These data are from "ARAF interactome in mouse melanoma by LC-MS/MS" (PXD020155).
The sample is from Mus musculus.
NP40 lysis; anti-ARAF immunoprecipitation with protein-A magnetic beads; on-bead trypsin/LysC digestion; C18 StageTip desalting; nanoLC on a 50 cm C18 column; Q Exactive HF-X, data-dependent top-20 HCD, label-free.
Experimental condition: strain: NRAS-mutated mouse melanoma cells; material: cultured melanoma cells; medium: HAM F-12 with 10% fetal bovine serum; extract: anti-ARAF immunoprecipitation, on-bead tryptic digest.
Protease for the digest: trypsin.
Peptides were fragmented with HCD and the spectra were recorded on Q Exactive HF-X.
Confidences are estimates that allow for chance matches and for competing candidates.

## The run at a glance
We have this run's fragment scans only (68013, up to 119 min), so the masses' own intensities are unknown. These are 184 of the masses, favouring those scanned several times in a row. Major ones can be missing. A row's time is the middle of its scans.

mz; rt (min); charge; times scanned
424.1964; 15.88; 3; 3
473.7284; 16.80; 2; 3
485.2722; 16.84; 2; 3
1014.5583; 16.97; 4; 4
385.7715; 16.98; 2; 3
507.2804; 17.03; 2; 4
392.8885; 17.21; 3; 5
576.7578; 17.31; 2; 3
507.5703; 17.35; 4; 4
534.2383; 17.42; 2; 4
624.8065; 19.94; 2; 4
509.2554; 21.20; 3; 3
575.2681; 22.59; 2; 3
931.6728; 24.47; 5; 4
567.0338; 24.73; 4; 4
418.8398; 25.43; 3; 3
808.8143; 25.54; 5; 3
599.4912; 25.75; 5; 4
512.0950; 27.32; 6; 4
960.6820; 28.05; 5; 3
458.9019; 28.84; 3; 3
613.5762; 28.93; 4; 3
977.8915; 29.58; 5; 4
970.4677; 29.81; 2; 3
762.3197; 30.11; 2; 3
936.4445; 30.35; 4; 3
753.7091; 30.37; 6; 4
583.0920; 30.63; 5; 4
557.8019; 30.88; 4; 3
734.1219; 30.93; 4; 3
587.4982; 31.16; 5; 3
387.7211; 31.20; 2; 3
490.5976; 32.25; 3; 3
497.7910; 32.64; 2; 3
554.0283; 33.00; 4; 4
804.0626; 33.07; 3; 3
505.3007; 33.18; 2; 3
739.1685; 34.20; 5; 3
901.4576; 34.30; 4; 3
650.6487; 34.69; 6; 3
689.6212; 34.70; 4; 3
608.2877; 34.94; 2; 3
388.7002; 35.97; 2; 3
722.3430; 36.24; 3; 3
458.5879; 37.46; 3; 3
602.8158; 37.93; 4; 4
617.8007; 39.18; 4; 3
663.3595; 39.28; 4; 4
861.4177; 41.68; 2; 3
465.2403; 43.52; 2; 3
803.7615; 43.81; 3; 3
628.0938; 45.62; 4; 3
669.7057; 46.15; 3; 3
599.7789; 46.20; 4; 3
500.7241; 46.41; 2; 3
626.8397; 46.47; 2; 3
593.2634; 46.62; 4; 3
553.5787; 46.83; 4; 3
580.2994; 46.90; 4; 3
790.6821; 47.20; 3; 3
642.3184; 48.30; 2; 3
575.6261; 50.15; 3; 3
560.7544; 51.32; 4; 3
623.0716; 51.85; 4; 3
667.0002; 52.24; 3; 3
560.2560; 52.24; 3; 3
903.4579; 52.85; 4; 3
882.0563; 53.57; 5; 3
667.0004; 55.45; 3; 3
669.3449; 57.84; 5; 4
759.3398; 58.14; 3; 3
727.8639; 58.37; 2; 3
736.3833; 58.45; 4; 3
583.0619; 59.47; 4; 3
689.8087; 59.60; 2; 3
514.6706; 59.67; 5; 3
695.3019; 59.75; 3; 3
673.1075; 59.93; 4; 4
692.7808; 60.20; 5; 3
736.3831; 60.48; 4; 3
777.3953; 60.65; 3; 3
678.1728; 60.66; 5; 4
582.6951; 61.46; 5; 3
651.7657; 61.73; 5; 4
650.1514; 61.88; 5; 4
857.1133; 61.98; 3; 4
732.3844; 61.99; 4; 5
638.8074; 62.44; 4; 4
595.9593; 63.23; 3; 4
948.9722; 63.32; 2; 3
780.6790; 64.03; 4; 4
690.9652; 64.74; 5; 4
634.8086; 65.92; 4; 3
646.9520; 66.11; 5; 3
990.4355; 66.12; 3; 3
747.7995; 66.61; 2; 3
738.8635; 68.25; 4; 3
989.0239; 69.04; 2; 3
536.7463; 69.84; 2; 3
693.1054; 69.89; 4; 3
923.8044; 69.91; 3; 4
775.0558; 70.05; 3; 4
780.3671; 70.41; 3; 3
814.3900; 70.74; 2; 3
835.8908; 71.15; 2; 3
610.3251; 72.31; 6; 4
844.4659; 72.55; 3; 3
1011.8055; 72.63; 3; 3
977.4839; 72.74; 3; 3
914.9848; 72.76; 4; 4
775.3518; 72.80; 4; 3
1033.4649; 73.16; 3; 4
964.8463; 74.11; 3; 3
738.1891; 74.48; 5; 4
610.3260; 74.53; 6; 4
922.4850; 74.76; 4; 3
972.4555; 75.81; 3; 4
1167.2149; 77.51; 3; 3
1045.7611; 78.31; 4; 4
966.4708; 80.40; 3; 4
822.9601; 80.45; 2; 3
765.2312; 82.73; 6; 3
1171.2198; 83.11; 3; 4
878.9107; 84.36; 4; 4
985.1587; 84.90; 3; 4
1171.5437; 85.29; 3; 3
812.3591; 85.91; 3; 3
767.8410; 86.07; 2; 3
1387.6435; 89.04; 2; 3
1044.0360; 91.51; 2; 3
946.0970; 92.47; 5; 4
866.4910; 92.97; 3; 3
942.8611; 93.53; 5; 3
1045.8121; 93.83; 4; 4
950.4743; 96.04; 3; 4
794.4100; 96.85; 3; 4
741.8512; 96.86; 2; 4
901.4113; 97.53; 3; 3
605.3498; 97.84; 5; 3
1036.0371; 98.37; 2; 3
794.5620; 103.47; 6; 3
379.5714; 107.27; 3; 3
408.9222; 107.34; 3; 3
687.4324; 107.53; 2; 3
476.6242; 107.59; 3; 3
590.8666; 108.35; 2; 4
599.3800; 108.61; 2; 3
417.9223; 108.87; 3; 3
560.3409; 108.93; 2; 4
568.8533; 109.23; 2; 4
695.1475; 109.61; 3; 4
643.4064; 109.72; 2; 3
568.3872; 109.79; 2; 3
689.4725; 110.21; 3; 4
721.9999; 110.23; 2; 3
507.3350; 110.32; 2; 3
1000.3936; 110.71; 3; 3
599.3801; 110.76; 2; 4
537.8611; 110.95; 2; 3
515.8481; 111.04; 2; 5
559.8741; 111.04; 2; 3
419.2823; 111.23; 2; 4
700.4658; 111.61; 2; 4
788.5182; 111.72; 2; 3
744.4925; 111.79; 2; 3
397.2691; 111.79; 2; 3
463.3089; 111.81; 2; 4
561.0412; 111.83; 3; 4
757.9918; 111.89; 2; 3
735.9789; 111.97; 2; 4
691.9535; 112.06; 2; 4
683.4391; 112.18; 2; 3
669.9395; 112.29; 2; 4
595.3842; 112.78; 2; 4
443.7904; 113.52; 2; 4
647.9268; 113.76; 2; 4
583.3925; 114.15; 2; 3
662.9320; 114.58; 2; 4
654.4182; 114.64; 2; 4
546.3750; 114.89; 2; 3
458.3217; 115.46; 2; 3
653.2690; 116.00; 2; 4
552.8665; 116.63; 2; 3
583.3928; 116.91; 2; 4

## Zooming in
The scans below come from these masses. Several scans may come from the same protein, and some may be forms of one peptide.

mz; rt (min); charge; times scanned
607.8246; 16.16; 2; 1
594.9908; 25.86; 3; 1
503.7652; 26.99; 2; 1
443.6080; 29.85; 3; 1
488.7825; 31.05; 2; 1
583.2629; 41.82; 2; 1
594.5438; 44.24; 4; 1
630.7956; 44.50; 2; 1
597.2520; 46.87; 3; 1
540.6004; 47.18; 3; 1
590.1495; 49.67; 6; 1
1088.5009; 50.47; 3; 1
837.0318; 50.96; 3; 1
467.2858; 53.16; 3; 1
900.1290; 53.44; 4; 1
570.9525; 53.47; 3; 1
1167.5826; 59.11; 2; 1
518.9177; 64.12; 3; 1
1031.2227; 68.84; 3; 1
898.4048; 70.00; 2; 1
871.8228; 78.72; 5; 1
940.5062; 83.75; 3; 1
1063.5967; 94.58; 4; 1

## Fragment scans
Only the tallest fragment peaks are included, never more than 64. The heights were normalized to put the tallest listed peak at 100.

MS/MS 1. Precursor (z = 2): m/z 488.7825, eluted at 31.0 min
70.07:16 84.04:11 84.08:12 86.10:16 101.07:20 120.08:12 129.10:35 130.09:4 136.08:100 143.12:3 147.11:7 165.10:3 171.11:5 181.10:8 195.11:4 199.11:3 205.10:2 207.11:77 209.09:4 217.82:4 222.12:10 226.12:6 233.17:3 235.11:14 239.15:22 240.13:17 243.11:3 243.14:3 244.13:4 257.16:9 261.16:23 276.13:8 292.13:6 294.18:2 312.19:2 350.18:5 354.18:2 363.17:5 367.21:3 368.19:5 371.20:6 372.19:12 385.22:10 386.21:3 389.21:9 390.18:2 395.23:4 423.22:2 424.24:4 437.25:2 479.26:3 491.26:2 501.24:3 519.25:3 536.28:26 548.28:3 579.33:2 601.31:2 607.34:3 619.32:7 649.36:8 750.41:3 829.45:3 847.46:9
Interpretation: no reliable match

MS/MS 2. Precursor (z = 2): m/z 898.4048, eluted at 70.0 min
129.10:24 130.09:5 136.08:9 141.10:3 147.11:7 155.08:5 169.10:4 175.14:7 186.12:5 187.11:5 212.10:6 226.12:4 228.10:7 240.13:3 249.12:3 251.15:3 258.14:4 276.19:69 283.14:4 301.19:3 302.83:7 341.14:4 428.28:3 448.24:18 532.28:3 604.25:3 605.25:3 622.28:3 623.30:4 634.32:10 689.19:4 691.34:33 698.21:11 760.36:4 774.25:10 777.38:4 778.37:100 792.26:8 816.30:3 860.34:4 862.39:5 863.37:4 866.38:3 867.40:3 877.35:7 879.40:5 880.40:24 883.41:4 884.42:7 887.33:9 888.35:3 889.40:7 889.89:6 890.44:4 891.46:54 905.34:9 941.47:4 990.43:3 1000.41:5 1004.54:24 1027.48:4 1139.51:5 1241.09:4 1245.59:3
Interpretation: unidentified

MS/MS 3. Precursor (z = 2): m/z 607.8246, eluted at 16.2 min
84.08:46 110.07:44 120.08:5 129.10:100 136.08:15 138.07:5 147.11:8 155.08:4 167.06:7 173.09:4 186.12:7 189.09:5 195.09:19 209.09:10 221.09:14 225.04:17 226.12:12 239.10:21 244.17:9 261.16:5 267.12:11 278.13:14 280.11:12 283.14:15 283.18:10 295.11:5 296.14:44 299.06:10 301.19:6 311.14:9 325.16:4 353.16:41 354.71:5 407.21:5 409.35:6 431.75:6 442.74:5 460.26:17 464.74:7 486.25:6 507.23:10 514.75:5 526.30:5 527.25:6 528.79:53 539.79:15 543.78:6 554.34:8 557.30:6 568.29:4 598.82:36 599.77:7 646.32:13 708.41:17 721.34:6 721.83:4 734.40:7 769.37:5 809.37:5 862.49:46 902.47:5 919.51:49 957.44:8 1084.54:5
Interpretation: TGHGPGPGPGRPK, probability 99%
Identified fragments:
129.10 y1-18
528.79 y11^2
919.51 y10
84.08 Imm-K-17
862.49 y9
110.07 Imm-H
296.14 b3
353.16 b4
598.82 precursor-18^2
195.09 int(GH)
460.26 y10^2
708.41 y7
278.13 b3-18
507.23 b6
244.17 y2
147.11 y1
554.34 y5
431.75 y9^2
486.25 b11^2
557.30 y12^2
354.71 y7^2
325.16 a4
155.08 int(GP)

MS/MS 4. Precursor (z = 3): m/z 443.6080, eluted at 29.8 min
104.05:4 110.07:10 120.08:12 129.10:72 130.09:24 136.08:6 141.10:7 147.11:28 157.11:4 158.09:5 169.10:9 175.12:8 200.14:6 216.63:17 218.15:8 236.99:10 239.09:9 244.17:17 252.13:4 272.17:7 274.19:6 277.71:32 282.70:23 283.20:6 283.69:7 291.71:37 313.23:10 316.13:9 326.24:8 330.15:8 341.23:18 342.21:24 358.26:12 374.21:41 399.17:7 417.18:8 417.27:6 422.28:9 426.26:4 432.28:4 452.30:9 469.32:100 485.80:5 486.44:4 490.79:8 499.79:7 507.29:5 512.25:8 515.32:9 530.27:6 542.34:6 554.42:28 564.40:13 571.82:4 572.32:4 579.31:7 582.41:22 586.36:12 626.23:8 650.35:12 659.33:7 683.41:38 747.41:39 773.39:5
Interpretation: RALKIPAM[Oxidation]TIAK, probability 99%
Identified fragments:
469.32 b4
129.10 y1-18
374.21 y7^2
747.41 y7
683.41 y7-64
291.71 b5^2
554.42 a5
147.11 y1
342.21 y7-64^2
130.09 y1-17
282.70 b5-18^2
582.41 b5
341.23 b3
564.40 b5-18
650.35 y6
586.36 y6-64
313.23 a3
452.30 b4-17
169.10 int(PA)
515.32 y5-64
422.28 precursor-64^3
316.13 int(PAM[Oxidation])
490.79 b9-18^2
417.18 int(PAM[Oxidation]T)
218.15 y2
579.31 y5
141.10 int(PA-28)
499.79 b9^2
200.14 y2-18
542.34 y10-18^2
485.80 y9-18^2
432.28 y4
104.05 Imm-M

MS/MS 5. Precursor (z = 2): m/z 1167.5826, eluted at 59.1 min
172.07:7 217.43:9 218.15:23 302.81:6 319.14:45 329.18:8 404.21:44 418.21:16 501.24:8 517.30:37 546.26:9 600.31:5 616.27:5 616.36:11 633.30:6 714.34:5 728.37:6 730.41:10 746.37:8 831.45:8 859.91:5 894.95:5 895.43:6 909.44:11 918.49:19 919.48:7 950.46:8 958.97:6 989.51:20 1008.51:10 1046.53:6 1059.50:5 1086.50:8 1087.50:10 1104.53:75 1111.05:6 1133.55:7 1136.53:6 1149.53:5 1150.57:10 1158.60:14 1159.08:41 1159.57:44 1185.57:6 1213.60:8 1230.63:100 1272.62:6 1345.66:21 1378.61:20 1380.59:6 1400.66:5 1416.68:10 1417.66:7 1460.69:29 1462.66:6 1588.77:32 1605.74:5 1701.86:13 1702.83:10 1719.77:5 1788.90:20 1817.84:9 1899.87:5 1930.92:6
Interpretation: NGFVQSLKDDPSQSTNVLGEAK, probability 75%
Identified fragments:
1230.63 y12
1104.53 b10
319.14 b3
404.21 y4
1159.08 precursor-17^2
517.30 y5
1588.77 y15
1460.69 y14
218.15 y2
1345.66 y13
989.51 b9
1788.90 y17
918.49 y9
418.21 b4
1701.86 y16
616.36 y6
909.44 b17^2
1087.50 b10-17
1416.68 b13
1008.51 y19^2
730.41 y7
1817.84 b17
546.26 b5
1213.60 y12-17
831.45 y8
746.37 b7
1086.50 b10-18
329.18 y3-18
950.46 y18-17^2
172.07 b2
958.97 y18^2
1930.92 b18
728.37 b7-18
633.30 b6
1046.53 y10
616.27 b6-17
894.95 y17^2
859.91 b16^2

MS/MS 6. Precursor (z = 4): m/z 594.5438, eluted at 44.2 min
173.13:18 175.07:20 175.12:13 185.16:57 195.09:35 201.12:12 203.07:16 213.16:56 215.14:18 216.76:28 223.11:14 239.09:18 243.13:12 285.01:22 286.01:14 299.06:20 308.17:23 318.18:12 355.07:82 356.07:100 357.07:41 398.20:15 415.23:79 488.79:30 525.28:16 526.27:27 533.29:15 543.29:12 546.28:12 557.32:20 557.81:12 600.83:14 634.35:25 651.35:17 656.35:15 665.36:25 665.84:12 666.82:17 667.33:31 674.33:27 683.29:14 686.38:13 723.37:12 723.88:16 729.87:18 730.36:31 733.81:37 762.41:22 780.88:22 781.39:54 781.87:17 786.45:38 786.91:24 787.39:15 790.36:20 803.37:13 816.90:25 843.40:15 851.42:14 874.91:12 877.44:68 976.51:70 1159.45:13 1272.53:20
Interpretation: KDSLGTREILSEENEMQPNGK, probability 90%
Identified fragments:
415.23 y4
526.27 y5-17
674.33 y6
665.36 b12^2
786.91 b14^2
557.32 b10^2
729.87 b13^2
656.35 b12-18^2
398.20 y4-17
851.42 b15^2
600.83 b11^2
803.37 y7
543.29 y5
318.18 y3

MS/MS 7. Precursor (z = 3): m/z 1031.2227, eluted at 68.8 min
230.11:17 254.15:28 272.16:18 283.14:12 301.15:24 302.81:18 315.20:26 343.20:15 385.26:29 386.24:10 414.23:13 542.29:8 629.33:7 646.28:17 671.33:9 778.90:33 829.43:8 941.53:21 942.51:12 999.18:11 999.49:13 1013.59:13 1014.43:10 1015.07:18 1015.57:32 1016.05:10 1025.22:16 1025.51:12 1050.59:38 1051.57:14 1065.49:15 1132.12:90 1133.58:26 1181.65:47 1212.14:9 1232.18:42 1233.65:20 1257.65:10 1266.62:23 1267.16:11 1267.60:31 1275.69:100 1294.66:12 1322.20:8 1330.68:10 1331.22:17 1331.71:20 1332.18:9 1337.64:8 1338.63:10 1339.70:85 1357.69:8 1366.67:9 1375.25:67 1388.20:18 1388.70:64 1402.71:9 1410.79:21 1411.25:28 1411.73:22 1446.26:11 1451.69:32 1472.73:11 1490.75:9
Interpretation: LSAAAQSTVYAFSARPLTGGEPVSLGSLRGK, probability 90%
Identified fragments:
1275.69 y25^2
1132.12 y22^2
1339.70 y26^2
1375.25 y27^2
1181.65 y23^2
1232.18 y24^2
1050.59 y21^2
1015.57 y20^2+i
254.15 b3-18
315.20 a4
301.15 int(SAAA)
941.53 y19^2
272.16 b3
1015.07 y20^2
1331.22 y26-17^2
230.11 int(SAA)
1025.22 precursor-18^3
343.20 b4
414.23 b5
1267.16 y25-17^2
1446.26 y29^2
1257.65 b26-18^2
386.24 a5
1357.69 b28-18^2
542.29 b6
629.33 b7

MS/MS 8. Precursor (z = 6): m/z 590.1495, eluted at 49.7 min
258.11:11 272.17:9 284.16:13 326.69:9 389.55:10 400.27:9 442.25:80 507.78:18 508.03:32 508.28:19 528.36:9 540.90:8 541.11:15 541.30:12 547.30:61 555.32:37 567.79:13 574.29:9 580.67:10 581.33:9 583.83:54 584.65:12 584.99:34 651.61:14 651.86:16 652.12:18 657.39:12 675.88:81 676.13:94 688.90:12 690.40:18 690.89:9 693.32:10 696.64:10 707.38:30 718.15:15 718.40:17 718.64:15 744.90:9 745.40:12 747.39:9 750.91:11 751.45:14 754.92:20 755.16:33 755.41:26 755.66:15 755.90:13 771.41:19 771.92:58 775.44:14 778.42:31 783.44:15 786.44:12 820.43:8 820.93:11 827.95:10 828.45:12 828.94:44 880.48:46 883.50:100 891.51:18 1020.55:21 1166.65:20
Interpretation: MSSTIFSTGGKDPLSANHSLKPLPSVPEEKKPR, probability 90%
Identified fragments:
883.50 y7
442.25 y7^2
583.83 y10^2
1166.65 y10
775.44 y21^3
284.16 int(PSV)
786.44 y6
688.90 y12^2
389.55 y10^3
400.27 y3
528.36 y4
272.17 y2

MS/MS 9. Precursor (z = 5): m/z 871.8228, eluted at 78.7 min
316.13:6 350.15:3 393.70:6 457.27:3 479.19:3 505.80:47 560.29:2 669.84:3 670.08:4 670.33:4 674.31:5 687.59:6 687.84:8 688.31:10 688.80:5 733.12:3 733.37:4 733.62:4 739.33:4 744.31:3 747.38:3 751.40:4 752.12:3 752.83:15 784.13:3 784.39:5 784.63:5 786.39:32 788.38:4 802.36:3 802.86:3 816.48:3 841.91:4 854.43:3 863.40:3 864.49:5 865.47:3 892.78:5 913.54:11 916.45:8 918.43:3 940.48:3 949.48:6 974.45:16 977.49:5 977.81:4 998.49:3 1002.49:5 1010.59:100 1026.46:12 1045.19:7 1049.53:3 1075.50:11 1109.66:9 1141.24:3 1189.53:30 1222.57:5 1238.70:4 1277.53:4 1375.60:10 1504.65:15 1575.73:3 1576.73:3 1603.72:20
Interpretation: KEKERPEISPPSDFEHTIHVGFDAVTGEFTGMPEQWAR, probability 90%
Identified fragments:
786.39 y6
974.45 y8
1075.50 y9
916.45 b24^3
1045.19 b28^3
393.70 y6^2
949.48 b25^3
1222.57 y10
892.78 b23^3
747.38 b13^2
854.43 b22^3
560.29 y4
Another precursor seems to contribute: NLGYRDSGYYWEVPPSEVQLLK/3 at m/z 871.77, with y7 816.48, b8 863.40, y8 913.54, y9 1010.59, b9 1026.46, y10 1109.66, b10 1189.53, y11 1238.70, b11 1375.60, b12 1504.65, b13 1603.72

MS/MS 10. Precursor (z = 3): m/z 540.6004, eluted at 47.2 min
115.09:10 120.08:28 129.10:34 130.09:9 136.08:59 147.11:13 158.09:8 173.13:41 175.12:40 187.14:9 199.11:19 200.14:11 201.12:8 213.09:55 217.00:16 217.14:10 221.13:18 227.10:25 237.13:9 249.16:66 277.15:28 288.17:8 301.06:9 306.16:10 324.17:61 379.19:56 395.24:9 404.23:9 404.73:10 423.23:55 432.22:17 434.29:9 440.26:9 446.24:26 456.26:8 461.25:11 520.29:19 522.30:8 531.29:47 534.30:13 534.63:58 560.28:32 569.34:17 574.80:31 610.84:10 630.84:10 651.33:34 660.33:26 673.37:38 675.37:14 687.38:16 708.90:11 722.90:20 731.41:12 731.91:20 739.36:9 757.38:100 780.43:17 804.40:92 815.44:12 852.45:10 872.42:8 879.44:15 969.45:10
Interpretation: SVHVPMPDPEVQER, probability 99%
Identified fragments:
757.38 y6
324.17 b3
379.19 y6^2
423.23 b4
531.29 y4
175.12 y1
651.33 b6
660.33 y5
520.29 b5
432.22 y3
306.16 b3-18
969.45 y8
395.24 a4
158.09 y1-17
872.42 y7

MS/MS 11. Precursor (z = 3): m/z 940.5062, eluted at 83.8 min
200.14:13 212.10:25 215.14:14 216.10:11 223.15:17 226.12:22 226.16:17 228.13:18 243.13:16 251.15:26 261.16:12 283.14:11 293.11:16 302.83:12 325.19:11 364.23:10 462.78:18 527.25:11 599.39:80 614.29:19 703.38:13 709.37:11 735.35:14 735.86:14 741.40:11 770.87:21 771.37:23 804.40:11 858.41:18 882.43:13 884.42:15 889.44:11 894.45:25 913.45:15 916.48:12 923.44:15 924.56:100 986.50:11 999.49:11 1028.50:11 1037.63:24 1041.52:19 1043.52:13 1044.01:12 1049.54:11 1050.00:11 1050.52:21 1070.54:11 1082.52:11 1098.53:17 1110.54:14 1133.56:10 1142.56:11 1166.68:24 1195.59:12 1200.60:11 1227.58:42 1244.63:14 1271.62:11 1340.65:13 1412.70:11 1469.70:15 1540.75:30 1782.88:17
Interpretation: IREYFGQFGEIEAIELPIDPKLNK, probability 99%
Identified fragments:
924.56 y8
599.39 y5
1227.58 b10
1540.75 b13
894.45 b7
1166.68 y10
1037.63 y9
771.37 b13^2+i
770.87 b13^2
1041.52 b8
614.29 b10^2
462.78 y8^2
228.13 int(LN)
1782.88 b15
226.16 int(PK)
1098.53 b9
293.11 int(EY)
243.13 int(EI)
1469.70 b12
735.86 b12^2+i
735.35 b12^2
215.14 int(EI-28)
1340.65 b11
200.14 int(LN-28)
261.16 y2
1070.54 a9
709.37 b5

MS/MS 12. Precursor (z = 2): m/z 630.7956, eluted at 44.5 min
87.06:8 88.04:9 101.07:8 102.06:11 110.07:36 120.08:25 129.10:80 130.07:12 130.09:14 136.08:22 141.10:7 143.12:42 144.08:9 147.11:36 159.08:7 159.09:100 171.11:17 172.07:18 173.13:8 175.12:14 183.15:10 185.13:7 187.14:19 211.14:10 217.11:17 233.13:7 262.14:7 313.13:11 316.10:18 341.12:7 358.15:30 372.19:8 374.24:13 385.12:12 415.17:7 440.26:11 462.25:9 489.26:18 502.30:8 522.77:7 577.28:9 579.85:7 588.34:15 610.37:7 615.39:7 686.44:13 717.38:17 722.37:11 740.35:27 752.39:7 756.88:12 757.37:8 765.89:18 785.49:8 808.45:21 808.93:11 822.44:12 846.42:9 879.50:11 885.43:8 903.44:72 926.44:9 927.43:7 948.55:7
Interpretation: NGWGEEVDQVK, probability 99%
Identified fragments:
159.09 Imm-W
129.10 y1-18
903.44 y8
147.11 y1
358.15 b3
489.26 y4
172.07 b2
717.38 y6
588.34 y5
130.09 y1-17
374.24 y3
102.06 Imm-E
846.42 y7
144.08 a2
88.04 Imm-D
101.07 Imm-Q
885.43 y8-18
87.06 a1
341.12 b3-17
415.17 b4
Another precursor seems to contribute: EGM[Oxidation]SVYDSLDK/2 at m/z 630.28, with y2 262.14, y4 462.25, y5 577.28, y6 740.35, y8 926.44

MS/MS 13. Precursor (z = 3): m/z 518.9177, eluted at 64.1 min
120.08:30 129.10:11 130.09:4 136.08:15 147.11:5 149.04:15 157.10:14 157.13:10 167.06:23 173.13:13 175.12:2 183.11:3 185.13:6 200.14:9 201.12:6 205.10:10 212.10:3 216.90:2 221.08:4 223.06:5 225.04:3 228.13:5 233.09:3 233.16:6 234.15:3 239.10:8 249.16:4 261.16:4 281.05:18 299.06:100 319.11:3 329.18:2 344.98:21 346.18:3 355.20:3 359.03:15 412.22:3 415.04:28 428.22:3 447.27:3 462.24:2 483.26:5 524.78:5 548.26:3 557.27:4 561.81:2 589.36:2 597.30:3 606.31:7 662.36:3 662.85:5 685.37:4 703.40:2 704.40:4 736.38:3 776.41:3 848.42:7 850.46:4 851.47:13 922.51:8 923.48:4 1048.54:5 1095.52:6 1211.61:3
Interpretation: TMNLGDFNDIMRK, probability 90%
Identified fragments:
120.08 Imm-F
129.10 y1-18
205.10 a2
1095.52 y9
147.11 y1
923.48 y7
130.09 y1-17
548.26 y9^2
233.09 b2
662.36 y5
776.41 y6
462.24 y7^2

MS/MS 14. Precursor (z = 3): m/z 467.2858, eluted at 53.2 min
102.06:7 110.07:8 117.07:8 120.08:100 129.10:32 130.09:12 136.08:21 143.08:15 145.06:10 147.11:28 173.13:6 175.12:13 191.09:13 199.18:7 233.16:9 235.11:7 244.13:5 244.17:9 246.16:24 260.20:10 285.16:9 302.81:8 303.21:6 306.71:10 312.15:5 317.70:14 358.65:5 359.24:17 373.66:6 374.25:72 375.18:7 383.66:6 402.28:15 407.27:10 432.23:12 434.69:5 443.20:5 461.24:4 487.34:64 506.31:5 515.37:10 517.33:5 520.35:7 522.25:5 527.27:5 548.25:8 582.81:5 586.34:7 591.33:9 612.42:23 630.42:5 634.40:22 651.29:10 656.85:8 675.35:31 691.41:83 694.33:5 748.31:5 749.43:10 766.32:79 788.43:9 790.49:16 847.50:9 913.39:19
Interpretation: LERFEIPIKVR, probability 99%
Identified fragments:
120.08 Imm-F
675.35 b5
612.42 y5
402.28 y3
175.12 y1
306.71 y5^2
515.37 y4
788.43 b6
102.06 Imm-E
Another precursor seems to contribute: SMRFEDFLARK/3 at m/z 467.24, with y1 147.11, y2 303.21, y3 374.25, b3 375.18, y4 487.34, b4 522.25, y5 634.40, b5 651.29, y6 749.43, b6 766.32, b7 913.39

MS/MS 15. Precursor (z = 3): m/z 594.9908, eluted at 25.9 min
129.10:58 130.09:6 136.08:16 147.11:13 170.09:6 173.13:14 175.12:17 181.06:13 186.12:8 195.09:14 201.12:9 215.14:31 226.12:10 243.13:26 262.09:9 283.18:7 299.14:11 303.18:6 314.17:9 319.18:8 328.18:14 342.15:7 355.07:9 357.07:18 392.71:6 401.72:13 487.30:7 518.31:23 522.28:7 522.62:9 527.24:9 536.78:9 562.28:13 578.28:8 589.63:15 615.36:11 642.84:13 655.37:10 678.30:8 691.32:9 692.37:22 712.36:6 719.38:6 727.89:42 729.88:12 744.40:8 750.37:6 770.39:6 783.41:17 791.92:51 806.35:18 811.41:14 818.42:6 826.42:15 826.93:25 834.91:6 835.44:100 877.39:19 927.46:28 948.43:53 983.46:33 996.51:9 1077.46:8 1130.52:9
Interpretation: ISQAVRQQQEQQLAR, probability 99%
Identified fragments:
835.44 y14^2
791.92 y13^2
727.89 y12^2
826.93 y14-17^2
692.37 y11^2
783.41 y13-17^2
175.12 y1
173.13 a2
642.84 y10^2
615.36 y5
201.12 b2
744.40 y6
487.30 y4
719.38 y12-17^2

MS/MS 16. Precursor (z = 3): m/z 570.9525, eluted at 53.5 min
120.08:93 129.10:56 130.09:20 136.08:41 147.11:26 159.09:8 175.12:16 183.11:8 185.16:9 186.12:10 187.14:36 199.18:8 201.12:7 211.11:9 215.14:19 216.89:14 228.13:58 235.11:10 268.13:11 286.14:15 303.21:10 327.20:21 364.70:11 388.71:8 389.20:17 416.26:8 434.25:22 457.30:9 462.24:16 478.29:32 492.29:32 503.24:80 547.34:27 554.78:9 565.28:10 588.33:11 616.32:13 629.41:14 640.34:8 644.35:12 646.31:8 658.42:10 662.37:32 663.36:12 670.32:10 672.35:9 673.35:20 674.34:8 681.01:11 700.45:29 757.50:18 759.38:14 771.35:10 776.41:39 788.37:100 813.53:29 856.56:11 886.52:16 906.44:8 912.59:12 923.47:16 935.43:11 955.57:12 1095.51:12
Relative to scan 13, the neutral mass is about 156.10 Da heavier. Recurring here: that scan's y1, y5, y6, y7 and y7^2. Moved by the same mass: scan 13's b2 to 389.20 (b3 here).
Interpretation: RTMNLGDFNDIMRK, probability 99%
Identified fragments:
788.37 b7
120.08 Imm-F
503.24 b4
228.13 int(NL)
129.10 y1-18
776.41 y6
662.37 y5
547.34 y4
147.11 y1
434.25 y3
130.09 y1-17
673.35 b6
389.20 b3
923.47 y7
462.24 y7^2
286.14 int(LGD)
759.38 y6-17
616.32 b5
644.35 y5-18
935.43 b8
588.33 a5
303.21 y2
565.28 precursor-17^3
771.35 b7-17
388.71 y6^2
906.44 y7-17

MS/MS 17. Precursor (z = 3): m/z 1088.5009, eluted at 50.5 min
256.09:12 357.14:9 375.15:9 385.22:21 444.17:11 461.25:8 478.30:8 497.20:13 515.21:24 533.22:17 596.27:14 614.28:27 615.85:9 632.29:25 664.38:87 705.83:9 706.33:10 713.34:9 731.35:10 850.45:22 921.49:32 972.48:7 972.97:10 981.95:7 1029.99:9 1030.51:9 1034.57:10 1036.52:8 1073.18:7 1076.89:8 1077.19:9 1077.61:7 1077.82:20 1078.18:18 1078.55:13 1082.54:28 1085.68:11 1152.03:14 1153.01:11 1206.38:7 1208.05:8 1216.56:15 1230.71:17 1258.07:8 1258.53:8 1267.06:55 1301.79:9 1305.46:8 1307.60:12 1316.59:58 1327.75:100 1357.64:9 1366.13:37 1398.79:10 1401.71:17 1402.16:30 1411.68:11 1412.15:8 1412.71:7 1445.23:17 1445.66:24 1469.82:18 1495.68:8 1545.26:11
Interpretation: GSETSAVVTEEDDDDEDAAPPVIAPRPDHTK, probability 99%
Identified fragments:
1327.75 y12
664.38 y12^2
1316.59 y24^2
1267.06 y23^2
1366.13 y25^2
921.49 y8
614.28 b7-18
632.29 b7
515.21 b6-18
850.45 y7
385.22 y3
1469.82 y14
533.22 b6
1230.71 y11
1216.56 y22^2
1152.03 y21^2
1307.60 y24-18^2
256.09 b3-18
444.17 b5-18
1034.57 y9
1398.79 y13
731.35 b8
713.34 b8-18
357.14 b4-18
615.85 y11^2
1029.99 y19^2
375.15 b4
1357.64 y25-17^2
1258.53 y23-17^2
1208.05 y22-17^2
461.25 y8^2
1258.07 y23-18^2
1495.68 y28^2
478.30 int(PPVIA)
972.48 y18^2

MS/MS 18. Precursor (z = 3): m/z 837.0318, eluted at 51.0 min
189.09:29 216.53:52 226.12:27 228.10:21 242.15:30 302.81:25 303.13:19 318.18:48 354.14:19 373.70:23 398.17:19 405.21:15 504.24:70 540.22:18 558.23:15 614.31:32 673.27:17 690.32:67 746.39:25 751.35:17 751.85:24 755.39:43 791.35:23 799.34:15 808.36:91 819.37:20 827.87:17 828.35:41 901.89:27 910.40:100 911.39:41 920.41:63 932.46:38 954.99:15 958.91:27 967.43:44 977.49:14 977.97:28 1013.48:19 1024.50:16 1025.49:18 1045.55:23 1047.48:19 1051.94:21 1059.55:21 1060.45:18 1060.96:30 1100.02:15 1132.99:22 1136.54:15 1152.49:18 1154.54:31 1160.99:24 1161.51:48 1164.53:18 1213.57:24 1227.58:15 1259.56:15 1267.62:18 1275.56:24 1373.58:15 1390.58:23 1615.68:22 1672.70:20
Interpretation: STGGSWNFGPQDNNDNKWGEGNK, probability 99%
Identified fragments:
910.40 y16^2
808.36 y14^2
504.24 y5
690.32 y6
318.18 y3
1161.51 y10
967.43 y17^2
828.35 y15-17^2
932.46 y8
1060.96 y18^2+i
189.09 b2
958.91 y17-17^2
226.12 int(PQ)
901.89 b17-17^2
1160.99 y21^2
1275.56 y11
1390.58 y12
1615.68 y14
228.10 b3-18
1051.94 y18-17^2
1672.70 y15
1047.48 y9
398.17 int(GPQD)
303.13 b4
1152.49 y21-17^2
1060.45 y18^2
827.87 y15-18^2
673.27 b7-17
799.34 y14-18^2
1373.58 y12-17
558.23 b6-18

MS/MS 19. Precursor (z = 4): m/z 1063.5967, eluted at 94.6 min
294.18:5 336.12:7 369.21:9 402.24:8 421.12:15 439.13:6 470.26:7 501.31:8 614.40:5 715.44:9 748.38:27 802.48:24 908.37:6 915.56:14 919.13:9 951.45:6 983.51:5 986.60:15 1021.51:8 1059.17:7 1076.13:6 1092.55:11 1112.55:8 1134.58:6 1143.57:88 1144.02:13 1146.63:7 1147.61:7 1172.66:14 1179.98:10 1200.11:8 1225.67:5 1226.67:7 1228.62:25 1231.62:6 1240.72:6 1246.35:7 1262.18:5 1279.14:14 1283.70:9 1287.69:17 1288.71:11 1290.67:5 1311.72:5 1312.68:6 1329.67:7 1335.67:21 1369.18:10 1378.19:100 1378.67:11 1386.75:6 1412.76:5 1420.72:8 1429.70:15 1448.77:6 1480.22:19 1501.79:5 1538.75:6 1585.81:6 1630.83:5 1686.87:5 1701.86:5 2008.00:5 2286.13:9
Interpretation: ISSVQSIVPALEIANAHRKPLVIIAEDVDGEALSTLVLNR, probability 90%
Identified fragments:
802.48 y7
1287.69 y12
986.60 y9
915.56 y8
1172.66 y11
715.44 y6
369.21 b4-18
402.24 y3
501.31 y4
1386.75 y13
1501.79 y14
1701.86 y16
614.40 y5
1630.83 y15

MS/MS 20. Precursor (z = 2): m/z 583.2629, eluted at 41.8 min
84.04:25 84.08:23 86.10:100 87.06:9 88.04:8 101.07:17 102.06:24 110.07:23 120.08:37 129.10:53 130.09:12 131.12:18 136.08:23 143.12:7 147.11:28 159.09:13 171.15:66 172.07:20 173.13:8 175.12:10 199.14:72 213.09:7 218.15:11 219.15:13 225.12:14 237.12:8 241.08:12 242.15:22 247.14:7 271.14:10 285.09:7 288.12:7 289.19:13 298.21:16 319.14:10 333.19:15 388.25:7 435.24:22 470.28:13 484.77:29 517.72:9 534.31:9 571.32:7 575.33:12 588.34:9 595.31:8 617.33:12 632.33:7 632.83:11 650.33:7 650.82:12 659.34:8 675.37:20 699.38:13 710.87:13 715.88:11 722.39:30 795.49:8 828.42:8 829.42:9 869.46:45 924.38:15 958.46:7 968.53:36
Interpretation: IQEESDMWK, probability 90%
Identified fragments:
86.10 Imm-L/I
129.10 y1-18
147.11 y1
84.04 Imm-E-18
102.06 Imm-E
84.08 Imm-K-17
242.15 b2
101.07 Imm-Q
924.38 y7
333.19 y2
225.12 b2-17
159.09 Imm-W
130.09 y1-17
517.72 y8-18^2
88.04 Imm-D
Another precursor seems to contribute: VVVFFTRNGK/2 at m/z 583.84, with b2 199.14, b3 298.21, y5 575.33, y6 722.39, y7 869.46, y8 968.53

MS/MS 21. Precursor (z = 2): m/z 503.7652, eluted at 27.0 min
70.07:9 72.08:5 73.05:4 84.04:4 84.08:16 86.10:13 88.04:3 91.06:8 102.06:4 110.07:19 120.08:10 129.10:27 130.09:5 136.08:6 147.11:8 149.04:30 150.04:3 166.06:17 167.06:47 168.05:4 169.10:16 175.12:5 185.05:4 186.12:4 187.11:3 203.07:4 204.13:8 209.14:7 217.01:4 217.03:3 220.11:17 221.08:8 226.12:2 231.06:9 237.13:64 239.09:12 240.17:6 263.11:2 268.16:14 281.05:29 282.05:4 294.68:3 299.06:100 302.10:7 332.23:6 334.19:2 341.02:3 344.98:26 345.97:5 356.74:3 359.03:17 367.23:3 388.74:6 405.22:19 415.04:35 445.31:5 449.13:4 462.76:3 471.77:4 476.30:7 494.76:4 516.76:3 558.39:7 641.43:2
Interpretation: DDAM[Oxidation]LLKGK, probability 90%
Identified fragments:
129.10 y1-18
84.08 Imm-K-17
86.10 Imm-L/I
231.06 b2
147.11 y1
204.13 y2
302.10 b3
558.39 y5
332.23 y3
388.74 y7^2
130.09 y1-17
445.31 y4
203.07 a2
449.13 b4
186.12 y2-18
471.77 precursor-64^2
494.76 precursor-18^2
356.74 y7-64^2
187.11 y2-17
88.04 a1
641.43 y6-64

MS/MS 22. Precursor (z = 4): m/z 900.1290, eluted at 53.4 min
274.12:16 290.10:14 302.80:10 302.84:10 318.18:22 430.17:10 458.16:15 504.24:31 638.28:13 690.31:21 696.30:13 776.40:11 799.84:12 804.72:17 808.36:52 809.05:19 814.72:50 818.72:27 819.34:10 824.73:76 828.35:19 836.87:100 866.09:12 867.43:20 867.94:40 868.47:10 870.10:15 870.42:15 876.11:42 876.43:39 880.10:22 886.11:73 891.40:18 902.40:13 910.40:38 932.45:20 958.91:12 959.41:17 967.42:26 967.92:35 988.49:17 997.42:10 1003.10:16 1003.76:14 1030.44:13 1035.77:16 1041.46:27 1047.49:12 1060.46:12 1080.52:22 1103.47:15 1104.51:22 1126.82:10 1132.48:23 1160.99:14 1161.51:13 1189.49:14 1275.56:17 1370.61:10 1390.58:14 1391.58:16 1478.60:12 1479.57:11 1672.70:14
Relative to scan 18, the neutral mass is about 1088.41 Da heavier. The peaks in common include that scan's y11, y12, y14^2, y15, y16^2, y17^2, y18^2 and y21^2.
Interpretation: SDSWDNNNRSTGGSWNFGPQDNNDNKWGEGNK, probability 99%
Identified fragments:
836.87 y15^2
808.36 y14^2
910.40 y16^2
967.92 y17^2+i
504.24 y5
1041.46 y28^3
967.42 y17^2
1132.48 y20^2
318.18 y3
690.31 y6
932.45 y8
828.35 y15-17^2
959.41 y17-17^2+i
1275.56 y11
1003.10 y27^3
1391.58 b13
274.12 int(SW)
1103.47 y29^3
458.16 b4-18
1160.99 y21^2
1390.58 y12
1672.70 y15
290.10 b3
1161.51 y10
1030.44 y9-17
638.28 y11^2
958.91 y17-17^2
1060.46 y18^2
1047.49 y9
799.84 y14-17^2
1478.60 b14
430.17 int(WGEG)

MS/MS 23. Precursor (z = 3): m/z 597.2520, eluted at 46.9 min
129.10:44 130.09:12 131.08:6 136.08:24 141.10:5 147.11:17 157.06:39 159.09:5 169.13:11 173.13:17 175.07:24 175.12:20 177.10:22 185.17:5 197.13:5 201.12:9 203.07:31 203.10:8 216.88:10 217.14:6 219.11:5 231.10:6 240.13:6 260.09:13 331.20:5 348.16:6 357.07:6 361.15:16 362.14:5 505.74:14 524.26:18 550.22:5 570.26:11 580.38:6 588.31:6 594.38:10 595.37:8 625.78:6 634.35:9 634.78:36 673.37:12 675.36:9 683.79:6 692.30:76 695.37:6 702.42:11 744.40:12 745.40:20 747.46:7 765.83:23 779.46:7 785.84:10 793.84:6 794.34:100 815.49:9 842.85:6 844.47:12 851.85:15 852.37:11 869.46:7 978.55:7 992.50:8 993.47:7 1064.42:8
Interpretation: SDGFDEESQRDYWR, probability 99%
Identified fragments:
794.34 y12^2
692.30 y10^2
634.78 y9^2
203.07 b2
136.08 Imm-Y
175.07 a2
765.83 y11^2
175.12 y1
524.26 y3
851.85 y13^2
505.74 y7^2
260.09 b3
570.26 y8^2
785.84 y12-17^2
625.78 y9-18^2
842.85 y13-18^2
683.79 y10-17^2
159.09 Imm-W

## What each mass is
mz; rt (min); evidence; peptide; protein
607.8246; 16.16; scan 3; TGHGPGPGPGRPK; Tada3
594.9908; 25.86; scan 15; ISQAVRQQQEQQLAR; Tnrc6b
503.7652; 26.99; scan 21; DDAM[Oxidation]LLKGK; Hspd1
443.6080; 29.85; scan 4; RALKIPAM[Oxidation]TIAK; Hspd1
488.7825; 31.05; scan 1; unassigned; -
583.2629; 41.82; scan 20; IQEESDMWK; Nkapd1
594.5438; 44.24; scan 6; KDSLGTREILSEENEMQPNGK; Acsl4
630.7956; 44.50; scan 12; NGWGEEVDQVK; Tnrc6b
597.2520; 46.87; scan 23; SDGFDEESQRDYWR; Nkapd1
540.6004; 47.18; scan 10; SVHVPMPDPEVQER; Nkapd1
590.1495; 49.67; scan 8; MSSTIFSTGGKDPLSANHSLKPLPSVPEEKKPR; Pak2
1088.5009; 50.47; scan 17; GSETSAVVTEEDDDDEDAAPPVIAPRPDHTK; Pak2
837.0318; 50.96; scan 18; STGGSWNFGPQDNNDNKWGEGNK; Tnrc6b
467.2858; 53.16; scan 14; LERFEIPIKVR; Acsl4
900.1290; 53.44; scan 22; SDSWDNNNRSTGGSWNFGPQDNNDNKWGEGNK; Tnrc6b
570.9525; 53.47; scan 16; RTMNLGDFNDIMRK; Tnrc6b
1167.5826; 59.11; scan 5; NGFVQSLKDDPSQSTNVLGEAK (uncertain); -
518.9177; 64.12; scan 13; TMNLGDFNDIMRK; Tnrc6b
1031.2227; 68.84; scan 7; LSAAAQSTVYAFSARPLTGGEPVSLGSLRGK; Gpx1
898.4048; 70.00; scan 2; unassigned; -
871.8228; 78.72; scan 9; KEKERPEISPPSDFEHTIHVGFDAVTGEFTGMPEQWAR; Pak2
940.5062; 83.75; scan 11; IREYFGQFGEIEAIELPIDPKLNK; Hnrnpab
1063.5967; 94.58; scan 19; ISSVQSIVPALEIANAHRKPLVIIAEDVDGEALSTLVLNR; Hspd1

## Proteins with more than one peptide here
- Scans 4, 19 and 21: 3 peptides of 60 kDa heat shock protein, mitochondrial (Hspd1, P63038). These scans cover residues 251-290, 353-361 and 470-481 of its 573 residues.
- Scans 6 and 14: 2 peptides of Long-chain-fatty-acid--CoA ligase 4 (Acsl4, Q9QUJ7). These scans cover residues 93-113 and 662-672 of its 711 residues.
- Scans 8, 9 and 17: 3 peptides of Serine/threonine-protein kinase PAK 2 (Pak2, Q8CIN4). These scans cover residues 18-50, 67-104 and 161-191 of its 524 residues.
- Scans 10, 20 and 23: 3 peptides of NKAP domain containing 1 (Nkapd1, E9PUQ3). These scans cover residues 24-32, 61-74 and 257-270 of its 292 residues.
- Scans 12, 13, 15, 16, 18 and 22: 6 peptides of Trinucleotide repeat-containing gene 6B protein (Tnrc6b, Q8BKI2). These scans cover residues 507-538, 784-794, 1130-1143 and 1275-1289 of its 1810 residues.